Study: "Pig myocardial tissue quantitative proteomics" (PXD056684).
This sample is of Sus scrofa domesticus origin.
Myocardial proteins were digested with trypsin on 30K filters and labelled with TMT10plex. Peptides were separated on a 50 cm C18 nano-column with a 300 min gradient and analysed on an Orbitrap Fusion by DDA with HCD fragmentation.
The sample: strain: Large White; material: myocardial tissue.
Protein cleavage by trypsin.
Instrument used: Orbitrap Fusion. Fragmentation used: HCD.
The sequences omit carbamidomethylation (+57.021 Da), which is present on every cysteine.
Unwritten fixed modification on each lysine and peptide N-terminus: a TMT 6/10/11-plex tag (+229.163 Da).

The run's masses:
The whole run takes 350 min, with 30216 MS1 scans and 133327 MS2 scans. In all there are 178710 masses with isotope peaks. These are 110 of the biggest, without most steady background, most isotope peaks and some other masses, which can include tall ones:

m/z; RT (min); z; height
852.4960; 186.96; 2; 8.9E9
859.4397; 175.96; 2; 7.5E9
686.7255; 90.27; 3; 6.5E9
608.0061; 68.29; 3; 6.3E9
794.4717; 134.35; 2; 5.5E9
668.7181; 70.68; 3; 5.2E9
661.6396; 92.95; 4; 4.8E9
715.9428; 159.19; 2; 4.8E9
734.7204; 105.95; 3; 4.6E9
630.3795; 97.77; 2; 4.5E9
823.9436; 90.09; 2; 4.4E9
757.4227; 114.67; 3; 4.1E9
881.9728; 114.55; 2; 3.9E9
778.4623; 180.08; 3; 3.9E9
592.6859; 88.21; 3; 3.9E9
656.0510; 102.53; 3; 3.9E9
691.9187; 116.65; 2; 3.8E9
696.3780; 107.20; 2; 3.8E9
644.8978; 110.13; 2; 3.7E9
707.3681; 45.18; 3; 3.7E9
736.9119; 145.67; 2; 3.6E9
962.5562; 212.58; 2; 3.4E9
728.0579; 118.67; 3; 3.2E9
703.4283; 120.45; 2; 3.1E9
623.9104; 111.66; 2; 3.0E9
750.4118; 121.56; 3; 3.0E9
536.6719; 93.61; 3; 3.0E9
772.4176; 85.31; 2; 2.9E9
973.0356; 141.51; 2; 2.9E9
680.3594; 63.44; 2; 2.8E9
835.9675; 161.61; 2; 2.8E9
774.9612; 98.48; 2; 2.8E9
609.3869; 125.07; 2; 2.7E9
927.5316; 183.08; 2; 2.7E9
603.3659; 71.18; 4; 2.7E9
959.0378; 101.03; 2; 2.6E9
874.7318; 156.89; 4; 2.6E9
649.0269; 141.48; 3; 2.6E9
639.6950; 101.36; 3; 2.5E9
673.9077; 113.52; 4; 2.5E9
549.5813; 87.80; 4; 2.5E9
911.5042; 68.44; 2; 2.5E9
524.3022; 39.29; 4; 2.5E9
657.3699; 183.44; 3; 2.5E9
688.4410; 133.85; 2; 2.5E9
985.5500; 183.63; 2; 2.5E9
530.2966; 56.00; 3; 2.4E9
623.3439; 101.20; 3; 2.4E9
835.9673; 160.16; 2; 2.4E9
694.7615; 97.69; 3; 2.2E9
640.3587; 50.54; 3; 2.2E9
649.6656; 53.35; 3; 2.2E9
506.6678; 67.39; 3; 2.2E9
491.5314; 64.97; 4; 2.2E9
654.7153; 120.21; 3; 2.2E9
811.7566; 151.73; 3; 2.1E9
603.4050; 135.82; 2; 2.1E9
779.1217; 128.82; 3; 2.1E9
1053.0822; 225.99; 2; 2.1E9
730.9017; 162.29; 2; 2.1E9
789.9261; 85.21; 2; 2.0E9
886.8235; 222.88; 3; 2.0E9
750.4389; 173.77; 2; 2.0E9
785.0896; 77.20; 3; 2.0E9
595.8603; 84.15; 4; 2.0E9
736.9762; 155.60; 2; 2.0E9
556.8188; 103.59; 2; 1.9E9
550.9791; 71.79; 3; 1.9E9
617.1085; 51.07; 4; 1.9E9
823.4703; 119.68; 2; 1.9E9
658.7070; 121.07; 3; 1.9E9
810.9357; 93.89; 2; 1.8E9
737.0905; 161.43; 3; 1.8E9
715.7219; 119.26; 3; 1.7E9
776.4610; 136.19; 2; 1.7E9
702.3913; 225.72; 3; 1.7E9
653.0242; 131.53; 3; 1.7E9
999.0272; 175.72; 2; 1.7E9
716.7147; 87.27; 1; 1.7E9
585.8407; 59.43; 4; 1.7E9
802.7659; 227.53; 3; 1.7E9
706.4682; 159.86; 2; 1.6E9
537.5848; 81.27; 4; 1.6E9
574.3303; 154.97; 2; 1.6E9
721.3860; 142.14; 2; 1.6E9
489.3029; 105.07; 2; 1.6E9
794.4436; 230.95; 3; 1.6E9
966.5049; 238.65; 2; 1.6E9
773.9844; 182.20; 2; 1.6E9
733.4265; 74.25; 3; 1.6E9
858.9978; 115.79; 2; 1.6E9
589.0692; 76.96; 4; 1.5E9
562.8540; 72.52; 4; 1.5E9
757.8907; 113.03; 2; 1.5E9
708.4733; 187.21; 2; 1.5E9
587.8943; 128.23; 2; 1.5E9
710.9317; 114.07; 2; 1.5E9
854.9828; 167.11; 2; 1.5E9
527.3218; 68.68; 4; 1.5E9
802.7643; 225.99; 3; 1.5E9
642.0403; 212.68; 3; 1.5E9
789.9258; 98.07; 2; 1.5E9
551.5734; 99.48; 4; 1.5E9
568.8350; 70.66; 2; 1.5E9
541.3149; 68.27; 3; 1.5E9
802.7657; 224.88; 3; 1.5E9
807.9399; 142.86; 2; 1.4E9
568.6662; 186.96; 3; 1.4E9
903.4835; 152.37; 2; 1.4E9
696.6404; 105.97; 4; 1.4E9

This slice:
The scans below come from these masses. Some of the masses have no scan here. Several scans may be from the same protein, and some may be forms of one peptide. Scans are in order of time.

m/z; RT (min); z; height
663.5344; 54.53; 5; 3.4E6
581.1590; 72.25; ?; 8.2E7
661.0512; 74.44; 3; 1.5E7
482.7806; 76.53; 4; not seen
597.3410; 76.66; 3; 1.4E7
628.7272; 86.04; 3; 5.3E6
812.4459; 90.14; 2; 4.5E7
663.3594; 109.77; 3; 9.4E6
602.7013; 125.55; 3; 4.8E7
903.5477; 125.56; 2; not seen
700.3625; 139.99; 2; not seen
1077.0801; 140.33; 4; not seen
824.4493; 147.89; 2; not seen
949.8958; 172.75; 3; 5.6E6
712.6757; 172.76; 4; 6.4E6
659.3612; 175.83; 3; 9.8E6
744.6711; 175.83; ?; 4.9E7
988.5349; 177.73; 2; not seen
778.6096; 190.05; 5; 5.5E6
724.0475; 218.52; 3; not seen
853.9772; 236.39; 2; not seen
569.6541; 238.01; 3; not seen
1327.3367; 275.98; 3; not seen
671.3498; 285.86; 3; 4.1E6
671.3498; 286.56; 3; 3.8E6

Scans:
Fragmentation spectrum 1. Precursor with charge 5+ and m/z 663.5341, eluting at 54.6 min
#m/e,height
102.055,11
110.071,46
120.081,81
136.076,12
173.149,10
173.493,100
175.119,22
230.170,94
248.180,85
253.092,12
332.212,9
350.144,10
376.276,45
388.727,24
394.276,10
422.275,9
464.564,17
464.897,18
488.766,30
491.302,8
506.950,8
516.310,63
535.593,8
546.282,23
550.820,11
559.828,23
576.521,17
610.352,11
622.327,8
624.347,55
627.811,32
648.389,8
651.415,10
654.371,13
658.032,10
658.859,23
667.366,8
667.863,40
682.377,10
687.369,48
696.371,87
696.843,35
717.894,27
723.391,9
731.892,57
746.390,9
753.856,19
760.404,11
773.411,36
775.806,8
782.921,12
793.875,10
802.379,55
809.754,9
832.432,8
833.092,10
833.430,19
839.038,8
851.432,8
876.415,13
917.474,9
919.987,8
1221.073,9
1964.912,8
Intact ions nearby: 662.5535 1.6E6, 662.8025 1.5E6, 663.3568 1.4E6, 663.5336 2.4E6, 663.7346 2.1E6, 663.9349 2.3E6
Top hit: KISEDSESGATFPDHYDAEERDK (prob. 99%)
Labelled peaks: [(102.06, "imm(E)"), (110.07, "imm(H)"), (120.08, "imm(F)"), (136.08, "imm(Y)"), (230.17, "whole tag"), (253.09, "internal DH"), (350.14, "internal PDH"), (376.28, "y1"), (388.73, "y4^2"), (394.28, "b3^2"), (464.56, "y9^3"), (464.90, "y9^3 M+1"), (488.77, "y6^2"), (491.30, "y2"), (516.31, "b5^2"), (546.28, "y7^2"), (550.82, "b6-18^2"), (559.83, "b6^2"), (624.35, "b7^2"), (627.81, "y8^2"), (658.86, "b8-18^2"), (667.86, "b8^2"), (687.37, "b9-18^2"), (696.37, "b9^2"), (731.89, "b10^2"), (753.86, "y10^2"), (773.41, "b11-18^2"), (793.88, "y11-17^2"), (802.38, "y11^2")]

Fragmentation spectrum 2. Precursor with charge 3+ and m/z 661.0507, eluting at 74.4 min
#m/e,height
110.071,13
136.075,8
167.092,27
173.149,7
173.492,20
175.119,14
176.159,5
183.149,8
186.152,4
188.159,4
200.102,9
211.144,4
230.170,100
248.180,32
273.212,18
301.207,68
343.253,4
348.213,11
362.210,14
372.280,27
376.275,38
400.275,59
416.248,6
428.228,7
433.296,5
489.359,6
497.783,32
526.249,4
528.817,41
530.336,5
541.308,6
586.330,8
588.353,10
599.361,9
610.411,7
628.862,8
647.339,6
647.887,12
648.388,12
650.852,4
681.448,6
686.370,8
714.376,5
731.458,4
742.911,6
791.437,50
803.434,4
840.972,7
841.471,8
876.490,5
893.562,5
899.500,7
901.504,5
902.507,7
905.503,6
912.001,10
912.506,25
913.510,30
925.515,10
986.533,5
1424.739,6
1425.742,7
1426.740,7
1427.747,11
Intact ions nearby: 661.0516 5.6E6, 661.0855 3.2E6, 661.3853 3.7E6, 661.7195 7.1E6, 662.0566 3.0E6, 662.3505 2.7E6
Top hit: AVPLAEDYCKK (prob. 99%)
Labelled peaks: [(136.08, "imm(Y)"), (183.15, "internal PL-28"), (211.14, "internal PL"), (230.17, "whole tag"), (273.21, "a1"), (301.21, "b1"), (372.28, "a2"), (376.28, "y1"), (400.28, "b2"), (526.25, "internal PLAED"), (528.82, "y4^2"), (586.33, "y5^2"), (610.41, "b4"), (650.85, "y6^2"), (681.45, "b5"), (686.37, "y7^2"), (742.91, "y8^2"), (791.44, "y9^2"), (803.43, "b10^2"), (840.97, "y10^2"), (841.47, "y10^2 M+1"), (893.56, "y3"), (925.52, "b7")]

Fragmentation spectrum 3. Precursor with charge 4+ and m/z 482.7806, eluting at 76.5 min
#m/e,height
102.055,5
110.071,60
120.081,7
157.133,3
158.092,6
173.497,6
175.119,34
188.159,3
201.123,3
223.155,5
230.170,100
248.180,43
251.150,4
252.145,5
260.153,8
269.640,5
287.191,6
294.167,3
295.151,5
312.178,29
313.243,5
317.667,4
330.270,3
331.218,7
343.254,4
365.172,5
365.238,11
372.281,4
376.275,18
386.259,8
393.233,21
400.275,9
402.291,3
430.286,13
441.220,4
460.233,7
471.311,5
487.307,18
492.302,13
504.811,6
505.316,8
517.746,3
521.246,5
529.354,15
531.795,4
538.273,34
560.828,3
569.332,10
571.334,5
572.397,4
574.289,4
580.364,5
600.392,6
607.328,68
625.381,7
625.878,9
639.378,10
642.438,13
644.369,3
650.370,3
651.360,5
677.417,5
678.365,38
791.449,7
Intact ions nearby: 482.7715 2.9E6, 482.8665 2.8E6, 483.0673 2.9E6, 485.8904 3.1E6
Top hit: YVDALEKLPEHR (prob. 99%)
Labelled peaks: [(102.06, "imm(E)"), (110.07, "imm(H)"), (158.09, "y1-17"), (175.12, "y1"), (230.17, "whole tag"), (269.64, "y4^2"), (294.17, "y2-18"), (295.15, "y2-17"), (312.18, "y2"), (317.67, "y5-17^2"), (365.24, "a1"), (393.23, "b1"), (441.22, "y3"), (487.31, "internal EK"), (492.30, "b2"), (504.81, "y6^2"), (521.25, "y4-17"), (538.27, "y4"), (569.33, "y7^2"), (600.39, "internal LEK"), (607.33, "b3"), (625.88, "y8^2"), (639.38, "b7^2"), (650.37, "a4"), (651.36, "y5"), (678.37, "b4"), (791.45, "b5")]

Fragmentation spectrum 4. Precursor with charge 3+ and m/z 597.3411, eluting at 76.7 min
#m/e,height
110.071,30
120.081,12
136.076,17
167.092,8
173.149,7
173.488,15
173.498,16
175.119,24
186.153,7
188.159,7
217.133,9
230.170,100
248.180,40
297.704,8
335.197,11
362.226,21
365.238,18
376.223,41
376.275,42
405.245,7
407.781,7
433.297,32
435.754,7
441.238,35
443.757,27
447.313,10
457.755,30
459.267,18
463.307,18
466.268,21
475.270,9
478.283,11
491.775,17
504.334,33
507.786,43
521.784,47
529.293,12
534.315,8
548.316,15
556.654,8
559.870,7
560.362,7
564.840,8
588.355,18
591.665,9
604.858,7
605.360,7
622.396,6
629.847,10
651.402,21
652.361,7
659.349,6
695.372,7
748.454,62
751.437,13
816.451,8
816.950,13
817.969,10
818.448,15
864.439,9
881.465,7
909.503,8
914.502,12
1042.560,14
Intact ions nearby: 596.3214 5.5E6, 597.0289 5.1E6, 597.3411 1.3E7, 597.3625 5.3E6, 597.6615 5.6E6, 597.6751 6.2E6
Top hit: not identified

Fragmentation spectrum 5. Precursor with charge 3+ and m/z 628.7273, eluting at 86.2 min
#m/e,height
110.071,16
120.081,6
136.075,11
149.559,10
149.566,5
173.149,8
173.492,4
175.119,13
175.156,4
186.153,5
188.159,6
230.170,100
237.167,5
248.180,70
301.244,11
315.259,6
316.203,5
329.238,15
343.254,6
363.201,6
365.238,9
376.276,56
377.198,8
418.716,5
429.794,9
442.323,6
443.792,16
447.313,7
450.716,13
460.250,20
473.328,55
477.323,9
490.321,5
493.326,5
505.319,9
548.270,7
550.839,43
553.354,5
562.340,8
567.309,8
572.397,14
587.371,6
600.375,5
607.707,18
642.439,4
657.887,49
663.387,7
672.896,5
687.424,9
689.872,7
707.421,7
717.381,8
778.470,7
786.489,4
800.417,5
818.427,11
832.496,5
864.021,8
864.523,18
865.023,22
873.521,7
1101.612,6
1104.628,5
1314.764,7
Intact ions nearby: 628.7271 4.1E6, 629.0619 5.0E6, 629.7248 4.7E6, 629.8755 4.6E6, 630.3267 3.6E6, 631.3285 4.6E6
Top hit: VLVTVGGRPGLTEK (prob. 90%)
Labelled peaks: [(230.17, "whole tag"), (301.24, "a1"), (329.24, "b1"), (376.28, "y1"), (442.32, "b2"), (505.32, "y2"), (642.44, "b4"), (663.39, "y11-18^2"), (778.47, "y13^2"), (873.52, "y6")]
Probable co-eluting peptide: IKGEVDVDVPK (3+), giving y2 473.33, y3 572.40, y4 687.42, y5 786.49, b8 1314.76

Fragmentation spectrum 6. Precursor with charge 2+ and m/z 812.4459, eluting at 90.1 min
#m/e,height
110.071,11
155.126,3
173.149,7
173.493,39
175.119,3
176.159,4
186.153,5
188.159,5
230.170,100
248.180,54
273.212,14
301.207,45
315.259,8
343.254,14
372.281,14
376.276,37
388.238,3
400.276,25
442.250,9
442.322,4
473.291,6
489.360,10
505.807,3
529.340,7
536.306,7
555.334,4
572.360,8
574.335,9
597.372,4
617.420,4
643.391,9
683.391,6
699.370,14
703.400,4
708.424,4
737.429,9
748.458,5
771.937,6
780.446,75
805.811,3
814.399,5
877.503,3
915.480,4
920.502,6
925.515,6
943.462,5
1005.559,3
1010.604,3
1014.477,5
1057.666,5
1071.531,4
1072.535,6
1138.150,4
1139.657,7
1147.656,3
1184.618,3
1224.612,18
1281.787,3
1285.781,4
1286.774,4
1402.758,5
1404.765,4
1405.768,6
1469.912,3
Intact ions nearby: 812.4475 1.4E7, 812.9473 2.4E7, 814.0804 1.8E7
Compared with scan 2, the neutral mass is about 357.25 Da lighter. Shared peaks include that scan's b1, b2, b7 and y1. Moved by the same mass: that scan's y3 to 536.31 (y2 here).
Top hit: AVPLAEDYCK (prob. 99%)
Labelled peaks: [(230.17, "whole tag"), (273.21, "a1"), (301.21, "b1"), (372.28, "a2"), (376.28, "y1"), (400.28, "b2"), (536.31, "y2"), (699.37, "y3"), (814.40, "y4"), (925.52, "b7"), (1014.48, "y6"), (1224.61, "y8")]

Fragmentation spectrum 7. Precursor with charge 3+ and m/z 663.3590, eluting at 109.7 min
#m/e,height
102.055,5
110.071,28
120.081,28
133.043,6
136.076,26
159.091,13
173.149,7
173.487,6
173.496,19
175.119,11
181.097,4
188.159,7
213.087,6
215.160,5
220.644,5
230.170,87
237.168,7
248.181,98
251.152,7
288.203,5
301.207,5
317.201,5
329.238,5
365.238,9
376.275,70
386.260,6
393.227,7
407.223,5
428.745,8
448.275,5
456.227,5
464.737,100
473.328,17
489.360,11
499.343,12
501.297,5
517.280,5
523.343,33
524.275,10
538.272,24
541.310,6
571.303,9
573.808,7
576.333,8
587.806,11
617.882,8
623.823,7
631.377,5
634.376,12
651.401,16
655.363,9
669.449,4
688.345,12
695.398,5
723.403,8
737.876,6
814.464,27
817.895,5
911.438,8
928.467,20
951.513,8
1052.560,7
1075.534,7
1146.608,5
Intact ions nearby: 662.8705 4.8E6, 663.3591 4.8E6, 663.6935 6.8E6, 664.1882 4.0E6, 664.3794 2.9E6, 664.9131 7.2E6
Top hit: RDSPQDFVYQFK (prob. 99%)
Labelled peaks: [(120.08, "imm(F)"), (136.08, "imm(Y)"), (230.17, "whole tag"), (251.15, "b2^2"), (376.28, "y1"), (407.22, "b5^2"), (456.23, "b6-17^2"), (464.74, "b6^2"), (501.30, "b2"), (523.34, "y2"), (538.27, "b7^2"), (571.30, "b3-17"), (587.81, "b8^2"), (634.38, "y3-17"), (651.40, "y3"), (814.46, "y4"), (911.44, "b6-17"), (928.47, "b6"), (1075.53, "b7")]

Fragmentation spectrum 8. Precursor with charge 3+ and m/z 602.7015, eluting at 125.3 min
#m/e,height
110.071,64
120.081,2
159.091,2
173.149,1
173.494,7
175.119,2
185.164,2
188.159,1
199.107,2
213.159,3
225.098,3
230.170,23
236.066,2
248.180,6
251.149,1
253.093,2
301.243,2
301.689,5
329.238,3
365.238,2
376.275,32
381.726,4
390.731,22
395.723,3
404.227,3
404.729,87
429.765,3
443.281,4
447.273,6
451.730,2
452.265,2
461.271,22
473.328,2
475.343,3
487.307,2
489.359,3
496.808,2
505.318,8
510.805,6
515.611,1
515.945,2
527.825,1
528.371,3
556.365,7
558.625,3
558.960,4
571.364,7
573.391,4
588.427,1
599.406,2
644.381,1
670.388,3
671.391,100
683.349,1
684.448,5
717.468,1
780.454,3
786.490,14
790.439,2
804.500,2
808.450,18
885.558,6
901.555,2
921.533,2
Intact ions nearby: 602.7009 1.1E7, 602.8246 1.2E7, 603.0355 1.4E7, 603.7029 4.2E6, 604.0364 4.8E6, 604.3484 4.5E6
Top hit: VGGLDHLVLAPEK (prob. 99%)
Labelled peaks: [(110.07, "imm(H)"), (185.16, "internal LV-28"), (213.16, "internal LV"), (225.10, "internal DH-28"), (230.17, "whole tag"), (251.15, "internal HL"), (253.09, "internal DH"), (301.24, "a1"), (301.69, "y3^2"), (329.24, "b1"), (376.28, "y1"), (395.72, "b6-18^2"), (404.73, "b6^2"), (443.28, "b3"), (452.27, "b7-18^2"), (461.27, "b7^2"), (487.31, "y2-18"), (505.32, "y2"), (510.81, "b8^2"), (528.37, "a4"), (556.37, "b4"), (671.39, "b5"), (780.45, "a6"), (786.49, "y5"), (790.44, "b6-18"), (808.45, "b6"), (885.56, "y6"), (921.53, "b7")]

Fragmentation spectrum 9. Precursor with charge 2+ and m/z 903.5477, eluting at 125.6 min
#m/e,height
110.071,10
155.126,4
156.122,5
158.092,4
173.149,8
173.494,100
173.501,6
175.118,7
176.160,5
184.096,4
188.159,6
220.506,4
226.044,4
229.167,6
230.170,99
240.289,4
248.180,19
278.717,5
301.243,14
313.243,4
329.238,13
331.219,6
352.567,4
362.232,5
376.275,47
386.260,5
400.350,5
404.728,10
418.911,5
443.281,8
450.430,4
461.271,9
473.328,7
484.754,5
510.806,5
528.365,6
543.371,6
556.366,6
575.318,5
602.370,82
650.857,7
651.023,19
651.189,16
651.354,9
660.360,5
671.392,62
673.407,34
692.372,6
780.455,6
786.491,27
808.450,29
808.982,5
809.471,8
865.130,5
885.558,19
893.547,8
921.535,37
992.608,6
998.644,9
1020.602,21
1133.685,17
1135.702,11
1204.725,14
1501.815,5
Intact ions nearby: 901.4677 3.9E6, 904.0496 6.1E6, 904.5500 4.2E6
Same neutral mass as scan 8, at another charge and at about the same time. Recurring here: that scan's b6, b6^2, b7, b7^2, b8^2, y1, y5 and y6.
Top hit: VGGLDHLVLAPEK (prob. 99%)
Labelled peaks: [(110.07, "imm(H)"), (230.17, "whole tag"), (301.24, "a1"), (329.24, "b1"), (376.28, "y1"), (386.26, "b2"), (404.73, "b6^2"), (443.28, "b3"), (461.27, "b7^2"), (510.81, "b8^2"), (556.37, "b4"), (602.37, "y3"), (671.39, "b5"), (673.41, "y4"), (780.46, "a6"), (786.49, "y5"), (808.45, "b6"), (885.56, "y6"), (921.54, "b7"), (992.61, "a8"), (998.64, "y7"), (1020.60, "b8"), (1133.69, "b9"), (1135.70, "y8"), (1204.73, "b10")]

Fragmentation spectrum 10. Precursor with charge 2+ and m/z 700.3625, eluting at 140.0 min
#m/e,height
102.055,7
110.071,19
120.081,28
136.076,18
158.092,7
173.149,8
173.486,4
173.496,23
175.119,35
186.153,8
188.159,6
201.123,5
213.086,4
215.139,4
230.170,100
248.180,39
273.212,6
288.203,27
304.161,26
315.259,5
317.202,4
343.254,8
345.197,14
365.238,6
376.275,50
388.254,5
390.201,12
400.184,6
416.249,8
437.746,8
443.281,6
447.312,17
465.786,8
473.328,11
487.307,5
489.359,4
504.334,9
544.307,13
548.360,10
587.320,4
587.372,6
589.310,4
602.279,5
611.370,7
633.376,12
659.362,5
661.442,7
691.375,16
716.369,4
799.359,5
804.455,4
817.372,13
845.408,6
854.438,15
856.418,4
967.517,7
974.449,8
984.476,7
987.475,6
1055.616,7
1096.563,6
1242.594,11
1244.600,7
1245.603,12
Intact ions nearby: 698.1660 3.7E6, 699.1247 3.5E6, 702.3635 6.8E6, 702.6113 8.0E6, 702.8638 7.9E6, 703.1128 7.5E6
Top hit: WQFYLEER (prob. 99%)
Labelled peaks: [(102.06, "imm(E)"), (120.08, "imm(F)"), (136.08, "imm(Y)"), (158.09, "y1-17"), (175.12, "y1"), (230.17, "whole tag"), (304.16, "y2"), (388.25, "a1"), (416.25, "b1"), (544.31, "b2"), (691.38, "b3"), (854.44, "b4"), (856.42, "y6"), (967.52, "b5"), (984.48, "y7"), (1096.56, "b6")]

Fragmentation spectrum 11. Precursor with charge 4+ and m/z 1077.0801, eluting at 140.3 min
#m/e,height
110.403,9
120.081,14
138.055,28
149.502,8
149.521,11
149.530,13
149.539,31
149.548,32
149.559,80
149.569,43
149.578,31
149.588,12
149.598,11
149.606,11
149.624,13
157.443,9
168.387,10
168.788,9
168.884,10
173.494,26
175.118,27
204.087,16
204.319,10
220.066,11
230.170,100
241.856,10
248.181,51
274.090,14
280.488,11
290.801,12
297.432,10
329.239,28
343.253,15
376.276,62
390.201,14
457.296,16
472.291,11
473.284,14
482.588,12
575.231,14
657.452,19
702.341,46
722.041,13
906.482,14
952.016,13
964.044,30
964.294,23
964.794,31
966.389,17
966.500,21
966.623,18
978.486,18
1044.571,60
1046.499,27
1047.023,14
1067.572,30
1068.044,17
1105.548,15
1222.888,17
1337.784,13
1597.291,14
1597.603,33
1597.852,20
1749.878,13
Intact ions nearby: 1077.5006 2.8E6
Top hit: no confident match

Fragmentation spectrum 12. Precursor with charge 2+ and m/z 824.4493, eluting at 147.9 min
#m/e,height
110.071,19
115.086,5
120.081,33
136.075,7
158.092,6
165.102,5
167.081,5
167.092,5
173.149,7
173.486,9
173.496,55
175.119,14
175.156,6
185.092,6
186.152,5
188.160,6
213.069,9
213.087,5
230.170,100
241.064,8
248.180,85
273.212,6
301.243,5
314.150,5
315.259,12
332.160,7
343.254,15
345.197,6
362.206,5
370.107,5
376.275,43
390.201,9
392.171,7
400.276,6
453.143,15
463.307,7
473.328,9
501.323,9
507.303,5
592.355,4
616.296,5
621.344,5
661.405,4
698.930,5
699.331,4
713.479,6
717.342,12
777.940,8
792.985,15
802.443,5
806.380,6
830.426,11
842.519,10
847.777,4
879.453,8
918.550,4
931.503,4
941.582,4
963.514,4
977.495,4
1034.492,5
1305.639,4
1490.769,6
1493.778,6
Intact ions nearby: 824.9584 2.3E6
Top hit: LGTLVEVSVECGR (prob. 99%)
Labelled peaks: [(158.09, "y1-17"), (175.12, "y1"), (230.17, "whole tag"), (315.26, "a1"), (343.25, "b1"), (392.17, "y3"), (400.28, "b2"), (473.33, "a3"), (501.32, "b3"), (616.30, "y11-17^2"), (713.48, "b5"), (806.38, "y7"), (842.52, "b6"), (941.58, "b7"), (1034.49, "y9"), (1305.64, "y12")]

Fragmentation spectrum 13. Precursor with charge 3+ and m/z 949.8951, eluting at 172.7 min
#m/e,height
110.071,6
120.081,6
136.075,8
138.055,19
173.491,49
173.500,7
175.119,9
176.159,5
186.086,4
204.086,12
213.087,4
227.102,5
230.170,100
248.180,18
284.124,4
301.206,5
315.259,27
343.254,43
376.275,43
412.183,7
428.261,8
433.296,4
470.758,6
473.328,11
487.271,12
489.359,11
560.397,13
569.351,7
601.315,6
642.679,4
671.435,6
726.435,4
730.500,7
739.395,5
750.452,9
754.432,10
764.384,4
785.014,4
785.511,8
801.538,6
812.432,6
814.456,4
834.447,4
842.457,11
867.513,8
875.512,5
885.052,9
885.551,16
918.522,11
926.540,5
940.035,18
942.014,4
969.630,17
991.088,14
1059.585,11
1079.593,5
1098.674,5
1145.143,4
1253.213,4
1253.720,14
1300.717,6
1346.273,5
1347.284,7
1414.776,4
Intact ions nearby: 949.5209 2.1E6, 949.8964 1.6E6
Top hit: LPEGQLPDAELKEPAAGIALK (prob. 99%)
Labelled peaks: [(230.17, "whole tag"), (284.12, "internal PEG"), (315.26, "a1"), (343.25, "b1"), (376.28, "y1"), (412.18, "internal PEGQ"), (489.36, "y2"), (560.40, "y3"), (569.35, "b3"), (726.44, "a5"), (730.50, "y5"), (754.43, "b5"), (785.01, "y11^2"), (801.54, "y6"), (867.51, "b6"), (875.51, "b12^2"), (885.05, "y13^2"), (885.55, "y13^2 M+1"), (940.04, "b13^2"), (969.63, "y8"), (991.09, "y15^2"), (1059.59, "b16^2"), (1079.59, "b8"), (1098.67, "y9"), (1253.21, "y20^2")]

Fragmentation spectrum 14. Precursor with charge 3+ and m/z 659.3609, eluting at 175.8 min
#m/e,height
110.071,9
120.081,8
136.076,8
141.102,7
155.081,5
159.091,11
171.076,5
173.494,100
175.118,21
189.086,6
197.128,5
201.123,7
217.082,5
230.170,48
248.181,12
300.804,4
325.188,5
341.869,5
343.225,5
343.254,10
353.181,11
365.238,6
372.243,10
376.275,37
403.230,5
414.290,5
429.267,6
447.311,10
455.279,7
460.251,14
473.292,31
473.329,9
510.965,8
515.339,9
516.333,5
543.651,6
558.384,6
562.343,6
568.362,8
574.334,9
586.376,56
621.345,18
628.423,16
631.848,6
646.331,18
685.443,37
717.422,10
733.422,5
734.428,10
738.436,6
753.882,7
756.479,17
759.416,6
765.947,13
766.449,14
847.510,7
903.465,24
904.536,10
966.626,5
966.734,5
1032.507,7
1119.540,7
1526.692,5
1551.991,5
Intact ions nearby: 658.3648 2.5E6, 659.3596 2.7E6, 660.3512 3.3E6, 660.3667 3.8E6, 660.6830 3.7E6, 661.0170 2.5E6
Top hit: AATIVATSEGSLWGLDR (prob. 99%)
Labelled peaks: [(159.09, "imm(W)"), (175.12, "y1"), (230.17, "whole tag"), (372.24, "b2"), (403.23, "y3"), (455.28, "b3-18"), (460.25, "y4"), (473.29, "b3"), (558.38, "a4"), (568.36, "b4-18"), (586.38, "b4"), (646.33, "y5"), (685.44, "b5"), (756.48, "b6"), (759.42, "y6"), (903.47, "y8"), (1032.51, "y9"), (1119.54, "y10")]

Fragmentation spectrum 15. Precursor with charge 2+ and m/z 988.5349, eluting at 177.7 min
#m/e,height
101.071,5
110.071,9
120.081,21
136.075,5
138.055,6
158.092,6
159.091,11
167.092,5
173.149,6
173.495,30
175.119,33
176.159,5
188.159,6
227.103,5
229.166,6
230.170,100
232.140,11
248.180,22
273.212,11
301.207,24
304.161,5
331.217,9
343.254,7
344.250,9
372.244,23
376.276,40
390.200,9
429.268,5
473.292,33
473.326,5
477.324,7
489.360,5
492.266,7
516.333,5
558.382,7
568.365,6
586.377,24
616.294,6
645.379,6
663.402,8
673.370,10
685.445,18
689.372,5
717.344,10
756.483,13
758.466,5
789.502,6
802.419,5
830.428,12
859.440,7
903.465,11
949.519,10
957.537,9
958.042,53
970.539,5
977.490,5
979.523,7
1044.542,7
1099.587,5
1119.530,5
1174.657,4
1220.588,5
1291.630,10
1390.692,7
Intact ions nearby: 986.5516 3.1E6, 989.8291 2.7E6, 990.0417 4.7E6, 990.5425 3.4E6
Same neutral mass as scan 14, at another charge, but 2 min later. Recurring here: scan 14's b2, b3, b4, b5, b6, y1 and y8.
Top hit: AATIVATSEGSLWGLDR (prob. 99%)
Labelled peaks: [(158.09, "y1-17"), (159.09, "imm(W)"), (175.12, "y1"), (230.17, "whole tag"), (273.21, "a1"), (301.21, "b1"), (344.25, "a2"), (372.24, "b2"), (473.29, "b3"), (558.38, "a4"), (568.37, "b4-18"), (586.38, "b4"), (685.45, "b5"), (756.48, "b6"), (903.47, "y8"), (979.52, "p-18^2"), (1220.59, "y11"), (1291.63, "y12"), (1390.69, "y13")]

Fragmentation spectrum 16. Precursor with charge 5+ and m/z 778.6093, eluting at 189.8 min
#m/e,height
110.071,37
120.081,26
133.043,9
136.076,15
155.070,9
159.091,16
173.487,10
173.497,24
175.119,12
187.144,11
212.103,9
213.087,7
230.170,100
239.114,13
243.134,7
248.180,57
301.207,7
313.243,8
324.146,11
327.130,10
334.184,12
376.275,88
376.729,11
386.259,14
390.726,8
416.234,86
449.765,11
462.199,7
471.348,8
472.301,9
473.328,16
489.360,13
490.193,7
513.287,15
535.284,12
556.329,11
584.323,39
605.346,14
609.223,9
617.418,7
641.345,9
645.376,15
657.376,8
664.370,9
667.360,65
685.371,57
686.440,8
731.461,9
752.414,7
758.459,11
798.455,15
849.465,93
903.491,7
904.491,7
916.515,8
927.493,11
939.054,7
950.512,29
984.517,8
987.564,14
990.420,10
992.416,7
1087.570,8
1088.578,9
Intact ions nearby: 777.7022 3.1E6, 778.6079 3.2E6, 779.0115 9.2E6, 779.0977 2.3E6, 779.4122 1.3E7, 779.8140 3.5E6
Top hit: ADPATIEGCSQLKPDNYLLAWHTPFNDK (prob. 99%)
Labelled peaks: [(110.07, "imm(H)"), (120.08, "imm(F)"), (133.04, "imm(C(cam))"), (136.08, "imm(Y)"), (159.09, "imm(W)"), (213.09, "internal DP"), (230.17, "whole tag"), (239.11, "internal HT"), (243.13, "internal IE"), (301.21, "b1"), (324.15, "internal WH"), (327.13, "internal PDN"), (376.28, "y1"), (416.23, "b2"), (471.35, "internal LK"), (490.19, "internal PDNY"), (513.29, "b3"), (535.28, "y7-18^2"), (556.33, "a4"), (584.32, "b4"), (605.35, "y3"), (657.38, "a5"), (667.36, "b5-18"), (685.37, "b5"), (686.44, "internal SQLK"), (752.41, "y4"), (798.46, "b6"), (849.47, "y5"), (927.49, "b7"), (950.51, "y6"), (984.52, "b8"), (1087.57, "y7"), (1088.58, "y7 M+1")]

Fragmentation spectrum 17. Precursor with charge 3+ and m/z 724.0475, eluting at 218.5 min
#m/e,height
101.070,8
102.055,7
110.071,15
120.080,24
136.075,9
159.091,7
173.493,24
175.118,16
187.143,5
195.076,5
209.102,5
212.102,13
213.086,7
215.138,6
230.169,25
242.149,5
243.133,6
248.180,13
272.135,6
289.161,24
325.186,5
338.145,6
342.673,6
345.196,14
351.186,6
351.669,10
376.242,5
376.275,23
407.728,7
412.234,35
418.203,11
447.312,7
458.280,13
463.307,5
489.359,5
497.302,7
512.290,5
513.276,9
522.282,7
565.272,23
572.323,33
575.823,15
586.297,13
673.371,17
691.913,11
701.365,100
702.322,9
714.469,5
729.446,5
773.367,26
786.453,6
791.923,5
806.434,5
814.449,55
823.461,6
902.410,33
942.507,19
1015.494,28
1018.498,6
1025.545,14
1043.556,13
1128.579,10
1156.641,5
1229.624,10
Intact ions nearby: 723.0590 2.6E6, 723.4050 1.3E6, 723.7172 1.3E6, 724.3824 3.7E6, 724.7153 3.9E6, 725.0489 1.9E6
Top hit: RQPPDLVDFAVDYFTR at M+2 (prob. 50%)
Labelled peaks: [(101.07, "imm(Q)"), (120.08, "imm(F)"), (136.08, "imm(Y)"), (175.12, "y1"), (230.17, "whole tag"), (412.23, "b5^2"), (497.30, "b2-17"), (575.82, "b8^2"), (586.30, "y4"), (791.92, "b12^2"), (806.43, "b5-17"), (823.46, "b5"), (1018.50, "y8")]

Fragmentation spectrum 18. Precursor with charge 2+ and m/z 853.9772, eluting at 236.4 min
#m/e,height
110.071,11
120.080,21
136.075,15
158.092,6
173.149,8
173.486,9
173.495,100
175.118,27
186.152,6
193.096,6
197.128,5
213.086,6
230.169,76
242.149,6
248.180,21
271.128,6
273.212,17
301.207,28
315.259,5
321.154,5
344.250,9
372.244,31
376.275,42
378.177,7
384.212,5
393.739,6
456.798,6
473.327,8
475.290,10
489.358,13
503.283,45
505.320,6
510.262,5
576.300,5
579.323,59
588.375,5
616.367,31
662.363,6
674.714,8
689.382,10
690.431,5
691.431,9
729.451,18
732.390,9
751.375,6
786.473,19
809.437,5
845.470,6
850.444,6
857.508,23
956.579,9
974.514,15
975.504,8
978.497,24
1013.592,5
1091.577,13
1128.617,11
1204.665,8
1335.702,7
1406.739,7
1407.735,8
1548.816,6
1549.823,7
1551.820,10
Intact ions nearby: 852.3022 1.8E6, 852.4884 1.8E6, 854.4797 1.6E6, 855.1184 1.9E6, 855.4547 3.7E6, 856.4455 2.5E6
Top hit: AAMLLGAVGDALGYR (prob. 99%)
Labelled peaks: [(136.08, "imm(Y)"), (158.09, "y1-17"), (175.12, "y1"), (230.17, "whole tag"), (242.15, "internal LGA"), (273.21, "a1"), (301.21, "b1"), (321.15, "y2-17"), (344.25, "a2"), (372.24, "b2"), (378.18, "y3-17"), (475.29, "a3"), (503.28, "b3"), (579.32, "y5"), (588.38, "a4"), (616.37, "b4"), (729.45, "b5"), (751.38, "y7"), (786.47, "b6"), (850.44, "y8"), (857.51, "b7"), (956.58, "b8"), (978.50, "y10"), (1013.59, "b9"), (1091.58, "y11"), (1128.62, "b10"), (1204.67, "y12"), (1335.70, "y13"), (1406.74, "y14"), (1407.74, "y14 M+1")]

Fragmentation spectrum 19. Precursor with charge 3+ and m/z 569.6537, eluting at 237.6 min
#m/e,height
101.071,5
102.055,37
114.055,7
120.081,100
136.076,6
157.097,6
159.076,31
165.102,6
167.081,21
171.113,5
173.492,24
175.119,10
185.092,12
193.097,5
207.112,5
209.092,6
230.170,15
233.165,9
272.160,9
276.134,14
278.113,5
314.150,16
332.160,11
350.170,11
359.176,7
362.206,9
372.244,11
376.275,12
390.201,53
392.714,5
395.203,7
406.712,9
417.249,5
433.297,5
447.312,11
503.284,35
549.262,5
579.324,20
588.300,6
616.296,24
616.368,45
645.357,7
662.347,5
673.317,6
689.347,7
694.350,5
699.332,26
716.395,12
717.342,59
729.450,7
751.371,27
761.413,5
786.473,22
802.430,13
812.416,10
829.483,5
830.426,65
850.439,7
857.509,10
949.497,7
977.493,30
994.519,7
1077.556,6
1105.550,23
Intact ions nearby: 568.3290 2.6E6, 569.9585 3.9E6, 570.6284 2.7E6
The same neutral mass as scan 18, at another charge. Recurring here: that scan's b4, b5, b6, b7, y1, y5, y7 and y8.
Top hit: AAMLLGAVGDALGYR (prob. 99%)
Labelled peaks: [(136.08, "imm(Y)"), (175.12, "y1"), (230.17, "whole tag"), (372.24, "b2"), (395.20, "y3"), (503.28, "b3"), (579.32, "y5"), (616.37, "b4"), (694.35, "y6"), (729.45, "b5"), (751.37, "y7"), (786.47, "b6"), (850.44, "y8"), (857.51, "b7")]

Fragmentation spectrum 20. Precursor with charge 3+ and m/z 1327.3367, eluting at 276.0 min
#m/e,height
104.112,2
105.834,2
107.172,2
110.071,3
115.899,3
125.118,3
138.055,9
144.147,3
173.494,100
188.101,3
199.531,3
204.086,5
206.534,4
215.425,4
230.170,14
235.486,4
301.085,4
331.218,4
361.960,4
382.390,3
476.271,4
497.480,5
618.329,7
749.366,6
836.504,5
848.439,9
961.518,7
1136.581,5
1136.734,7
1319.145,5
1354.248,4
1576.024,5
Top hit: TIRHLAEYQ[Deamidated]EHWFYFEAKWQFYLEER at M+1 (prob. 35%); alternatively TIRHLAEYQEHWFYFEAKWQ[Deamidated]FYLEER at M+1 (prob. 15%); alternatively QESEAFSQASTTSYQQQASRASELALSSSVSQK (prob. 10%); alternatively TIRHLAEYQEHWFYFEAKWQFYLEER at M+2 (prob. 10%)
Labelled peaks, assuming the first: [(110.07, "imm(H)"), (230.17, "whole tag"), (331.22, "b1"), (1319.15, "y17^2")]

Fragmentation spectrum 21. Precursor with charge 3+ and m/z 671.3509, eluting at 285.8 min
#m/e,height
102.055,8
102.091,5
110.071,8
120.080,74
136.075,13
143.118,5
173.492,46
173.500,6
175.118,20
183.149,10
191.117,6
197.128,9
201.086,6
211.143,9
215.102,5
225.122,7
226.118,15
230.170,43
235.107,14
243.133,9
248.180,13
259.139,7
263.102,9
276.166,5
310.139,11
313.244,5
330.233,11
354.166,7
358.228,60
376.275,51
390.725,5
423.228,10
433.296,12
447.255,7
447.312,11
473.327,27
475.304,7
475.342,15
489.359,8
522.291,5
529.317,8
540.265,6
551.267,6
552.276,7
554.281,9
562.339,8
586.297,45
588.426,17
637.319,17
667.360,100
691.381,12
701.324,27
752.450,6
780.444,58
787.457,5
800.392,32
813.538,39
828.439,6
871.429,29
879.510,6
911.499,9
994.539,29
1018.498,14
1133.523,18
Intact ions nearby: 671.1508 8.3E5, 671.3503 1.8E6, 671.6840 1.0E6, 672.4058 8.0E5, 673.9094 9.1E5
Top hit: QPPDLVDFAVDYFTR (prob. 99%)
Labelled peaks: [(120.08, "imm(F)"), (136.08, "imm(Y)"), (175.12, "y1"), (215.10, "internal VD"), (230.17, "whole tag"), (235.11, "internal DF-28"), (259.14, "y2-17"), (263.10, "internal DF"), (276.17, "y2"), (310.14, "internal PPD"), (330.23, "a1"), (358.23, "b1"), (522.29, "internal PPDLV"), (540.27, "internal PDLVD"), (552.28, "y14^3"), (586.30, "y4"), (637.32, "internal PPDLVD"), (667.36, "b4"), (701.32, "y5"), (752.45, "a5"), (780.44, "b5"), (800.39, "y6"), (871.43, "y7"), (879.51, "b6"), (994.54, "b7"), (1018.50, "y8"), (1133.52, "y9")]

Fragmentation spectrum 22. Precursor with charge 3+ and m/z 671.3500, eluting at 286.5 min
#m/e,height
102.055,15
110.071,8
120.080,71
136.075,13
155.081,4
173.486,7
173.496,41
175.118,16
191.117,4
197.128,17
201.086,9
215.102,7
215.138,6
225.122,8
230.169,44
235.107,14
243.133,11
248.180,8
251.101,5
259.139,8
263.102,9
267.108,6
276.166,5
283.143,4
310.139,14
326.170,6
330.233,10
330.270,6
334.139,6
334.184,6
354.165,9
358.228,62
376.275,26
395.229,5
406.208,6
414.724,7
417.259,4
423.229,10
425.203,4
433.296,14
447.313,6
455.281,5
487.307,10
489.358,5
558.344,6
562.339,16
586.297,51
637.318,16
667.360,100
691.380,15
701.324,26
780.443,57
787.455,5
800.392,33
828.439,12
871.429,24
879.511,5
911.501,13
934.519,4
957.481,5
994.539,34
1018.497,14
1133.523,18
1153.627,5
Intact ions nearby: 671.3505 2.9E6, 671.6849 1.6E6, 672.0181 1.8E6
Same precursor as scan 21. The peaks in common include that scan's y1, y2, y4, y5, y6, y7, y8 and y9.
Top hit: QPPDLVDFAVDYFTR (prob. 99%)
Labelled peaks: [(120.08, "imm(F)"), (136.08, "imm(Y)"), (175.12, "y1"), (215.10, "internal VD"), (230.17, "whole tag"), (235.11, "internal DF-28"), (259.14, "y2-17"), (263.10, "internal DF"), (276.17, "y2"), (310.14, "internal PPD"), (326.17, "internal PDL"), (330.23, "a1"), (334.14, "internal DFA"), (358.23, "b1"), (406.21, "y3-17"), (455.28, "b2"), (586.30, "y4"), (637.32, "internal PPDLVD"), (667.36, "b4"), (701.32, "y5"), (780.44, "b5"), (800.39, "y6"), (871.43, "y7"), (879.51, "b6"), (994.54, "b7"), (1018.50, "y8"), (1133.52, "y9")]

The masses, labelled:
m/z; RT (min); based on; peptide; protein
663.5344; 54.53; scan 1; KISEDSESGATFPDHYDAEERDK; ADPRHL1
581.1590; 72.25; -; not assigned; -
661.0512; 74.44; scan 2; AVPLAEDYCKK; ADPRHL1
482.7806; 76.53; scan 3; YVDALEKLPEHR; ADPRHL1
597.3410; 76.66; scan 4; not assigned; -
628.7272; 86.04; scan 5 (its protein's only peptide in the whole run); VLVTVGGRPGLTEK; KLHL31 (rests on one peptide)
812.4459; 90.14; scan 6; AVPLAEDYCK; ADPRHL1
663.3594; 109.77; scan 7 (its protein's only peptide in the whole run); RDSPQDFVYQFK; SLA-DQB1 (rests on one peptide)
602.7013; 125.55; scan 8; VGGLDHLVLAPEK; ADPRHL1
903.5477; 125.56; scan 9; VGGLDHLVLAPEK; ADPRHL1
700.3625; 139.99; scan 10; WQFYLEER; ADPRHL1
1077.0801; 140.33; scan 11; not assigned; -
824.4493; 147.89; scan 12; LGTLVEVSVECGR; ADPRHL1
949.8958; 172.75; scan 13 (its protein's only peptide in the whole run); LPEGQLPDAELKEPAAGIALK; PDZ domain-containing protein (A0A8D0N783) (rests on one peptide)
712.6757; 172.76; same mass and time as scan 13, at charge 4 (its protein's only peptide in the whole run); LPEGQLPDAELKEPAAGIALK; PDZ domain-containing protein (A0A8D0N783) (rests on one peptide)
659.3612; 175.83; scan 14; AATIVATSEGSLWGLDR; PRKAR2A
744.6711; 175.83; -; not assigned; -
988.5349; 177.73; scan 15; AATIVATSEGSLWGLDR; PRKAR2A
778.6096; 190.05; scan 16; ADPATIEGCSQLKPDNYLLAWHTPFNDK; ADPRHL1
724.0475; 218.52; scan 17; RQPPDLVDFAVDYFTR at M+2 (only a guess); PRKAR2A, if the peptide is right
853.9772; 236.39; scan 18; AAMLLGAVGDALGYR; ADPRHL1
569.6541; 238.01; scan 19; AAMLLGAVGDALGYR; ADPRHL1
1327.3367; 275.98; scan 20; TIRHLAEYQ[Deamidated]EHWFYFEAKWQFYLEER at M+1 (only a guess); ADPRHL1, if the peptide is right
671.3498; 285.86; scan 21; QPPDLVDFAVDYFTR; PRKAR2A
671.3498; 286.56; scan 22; QPPDLVDFAVDYFTR; PRKAR2A

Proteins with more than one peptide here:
- Scans 1, 2, 3, 6, 8, 9, 10, 12, 16, 18 and 19: 9 peptides of Inactive ADP-ribosyltransferase ARH2 (ADPRHL1, A0A4X1U197). These scans cover residues 6-20, 40-52, 87-126, 149-161, 199-209 and 228-258 of its 354 residues. Scan 20 may belong here too.
- Scans 14, 15, 21 and 22: 2 peptides of cAMP-dependent protein kinase type II-alpha regulatory subunit (PRKAR2A, C1PIG4). These scans cover residues 25-39 and 215-231 of its 401 residues. Scan 17 may belong here too.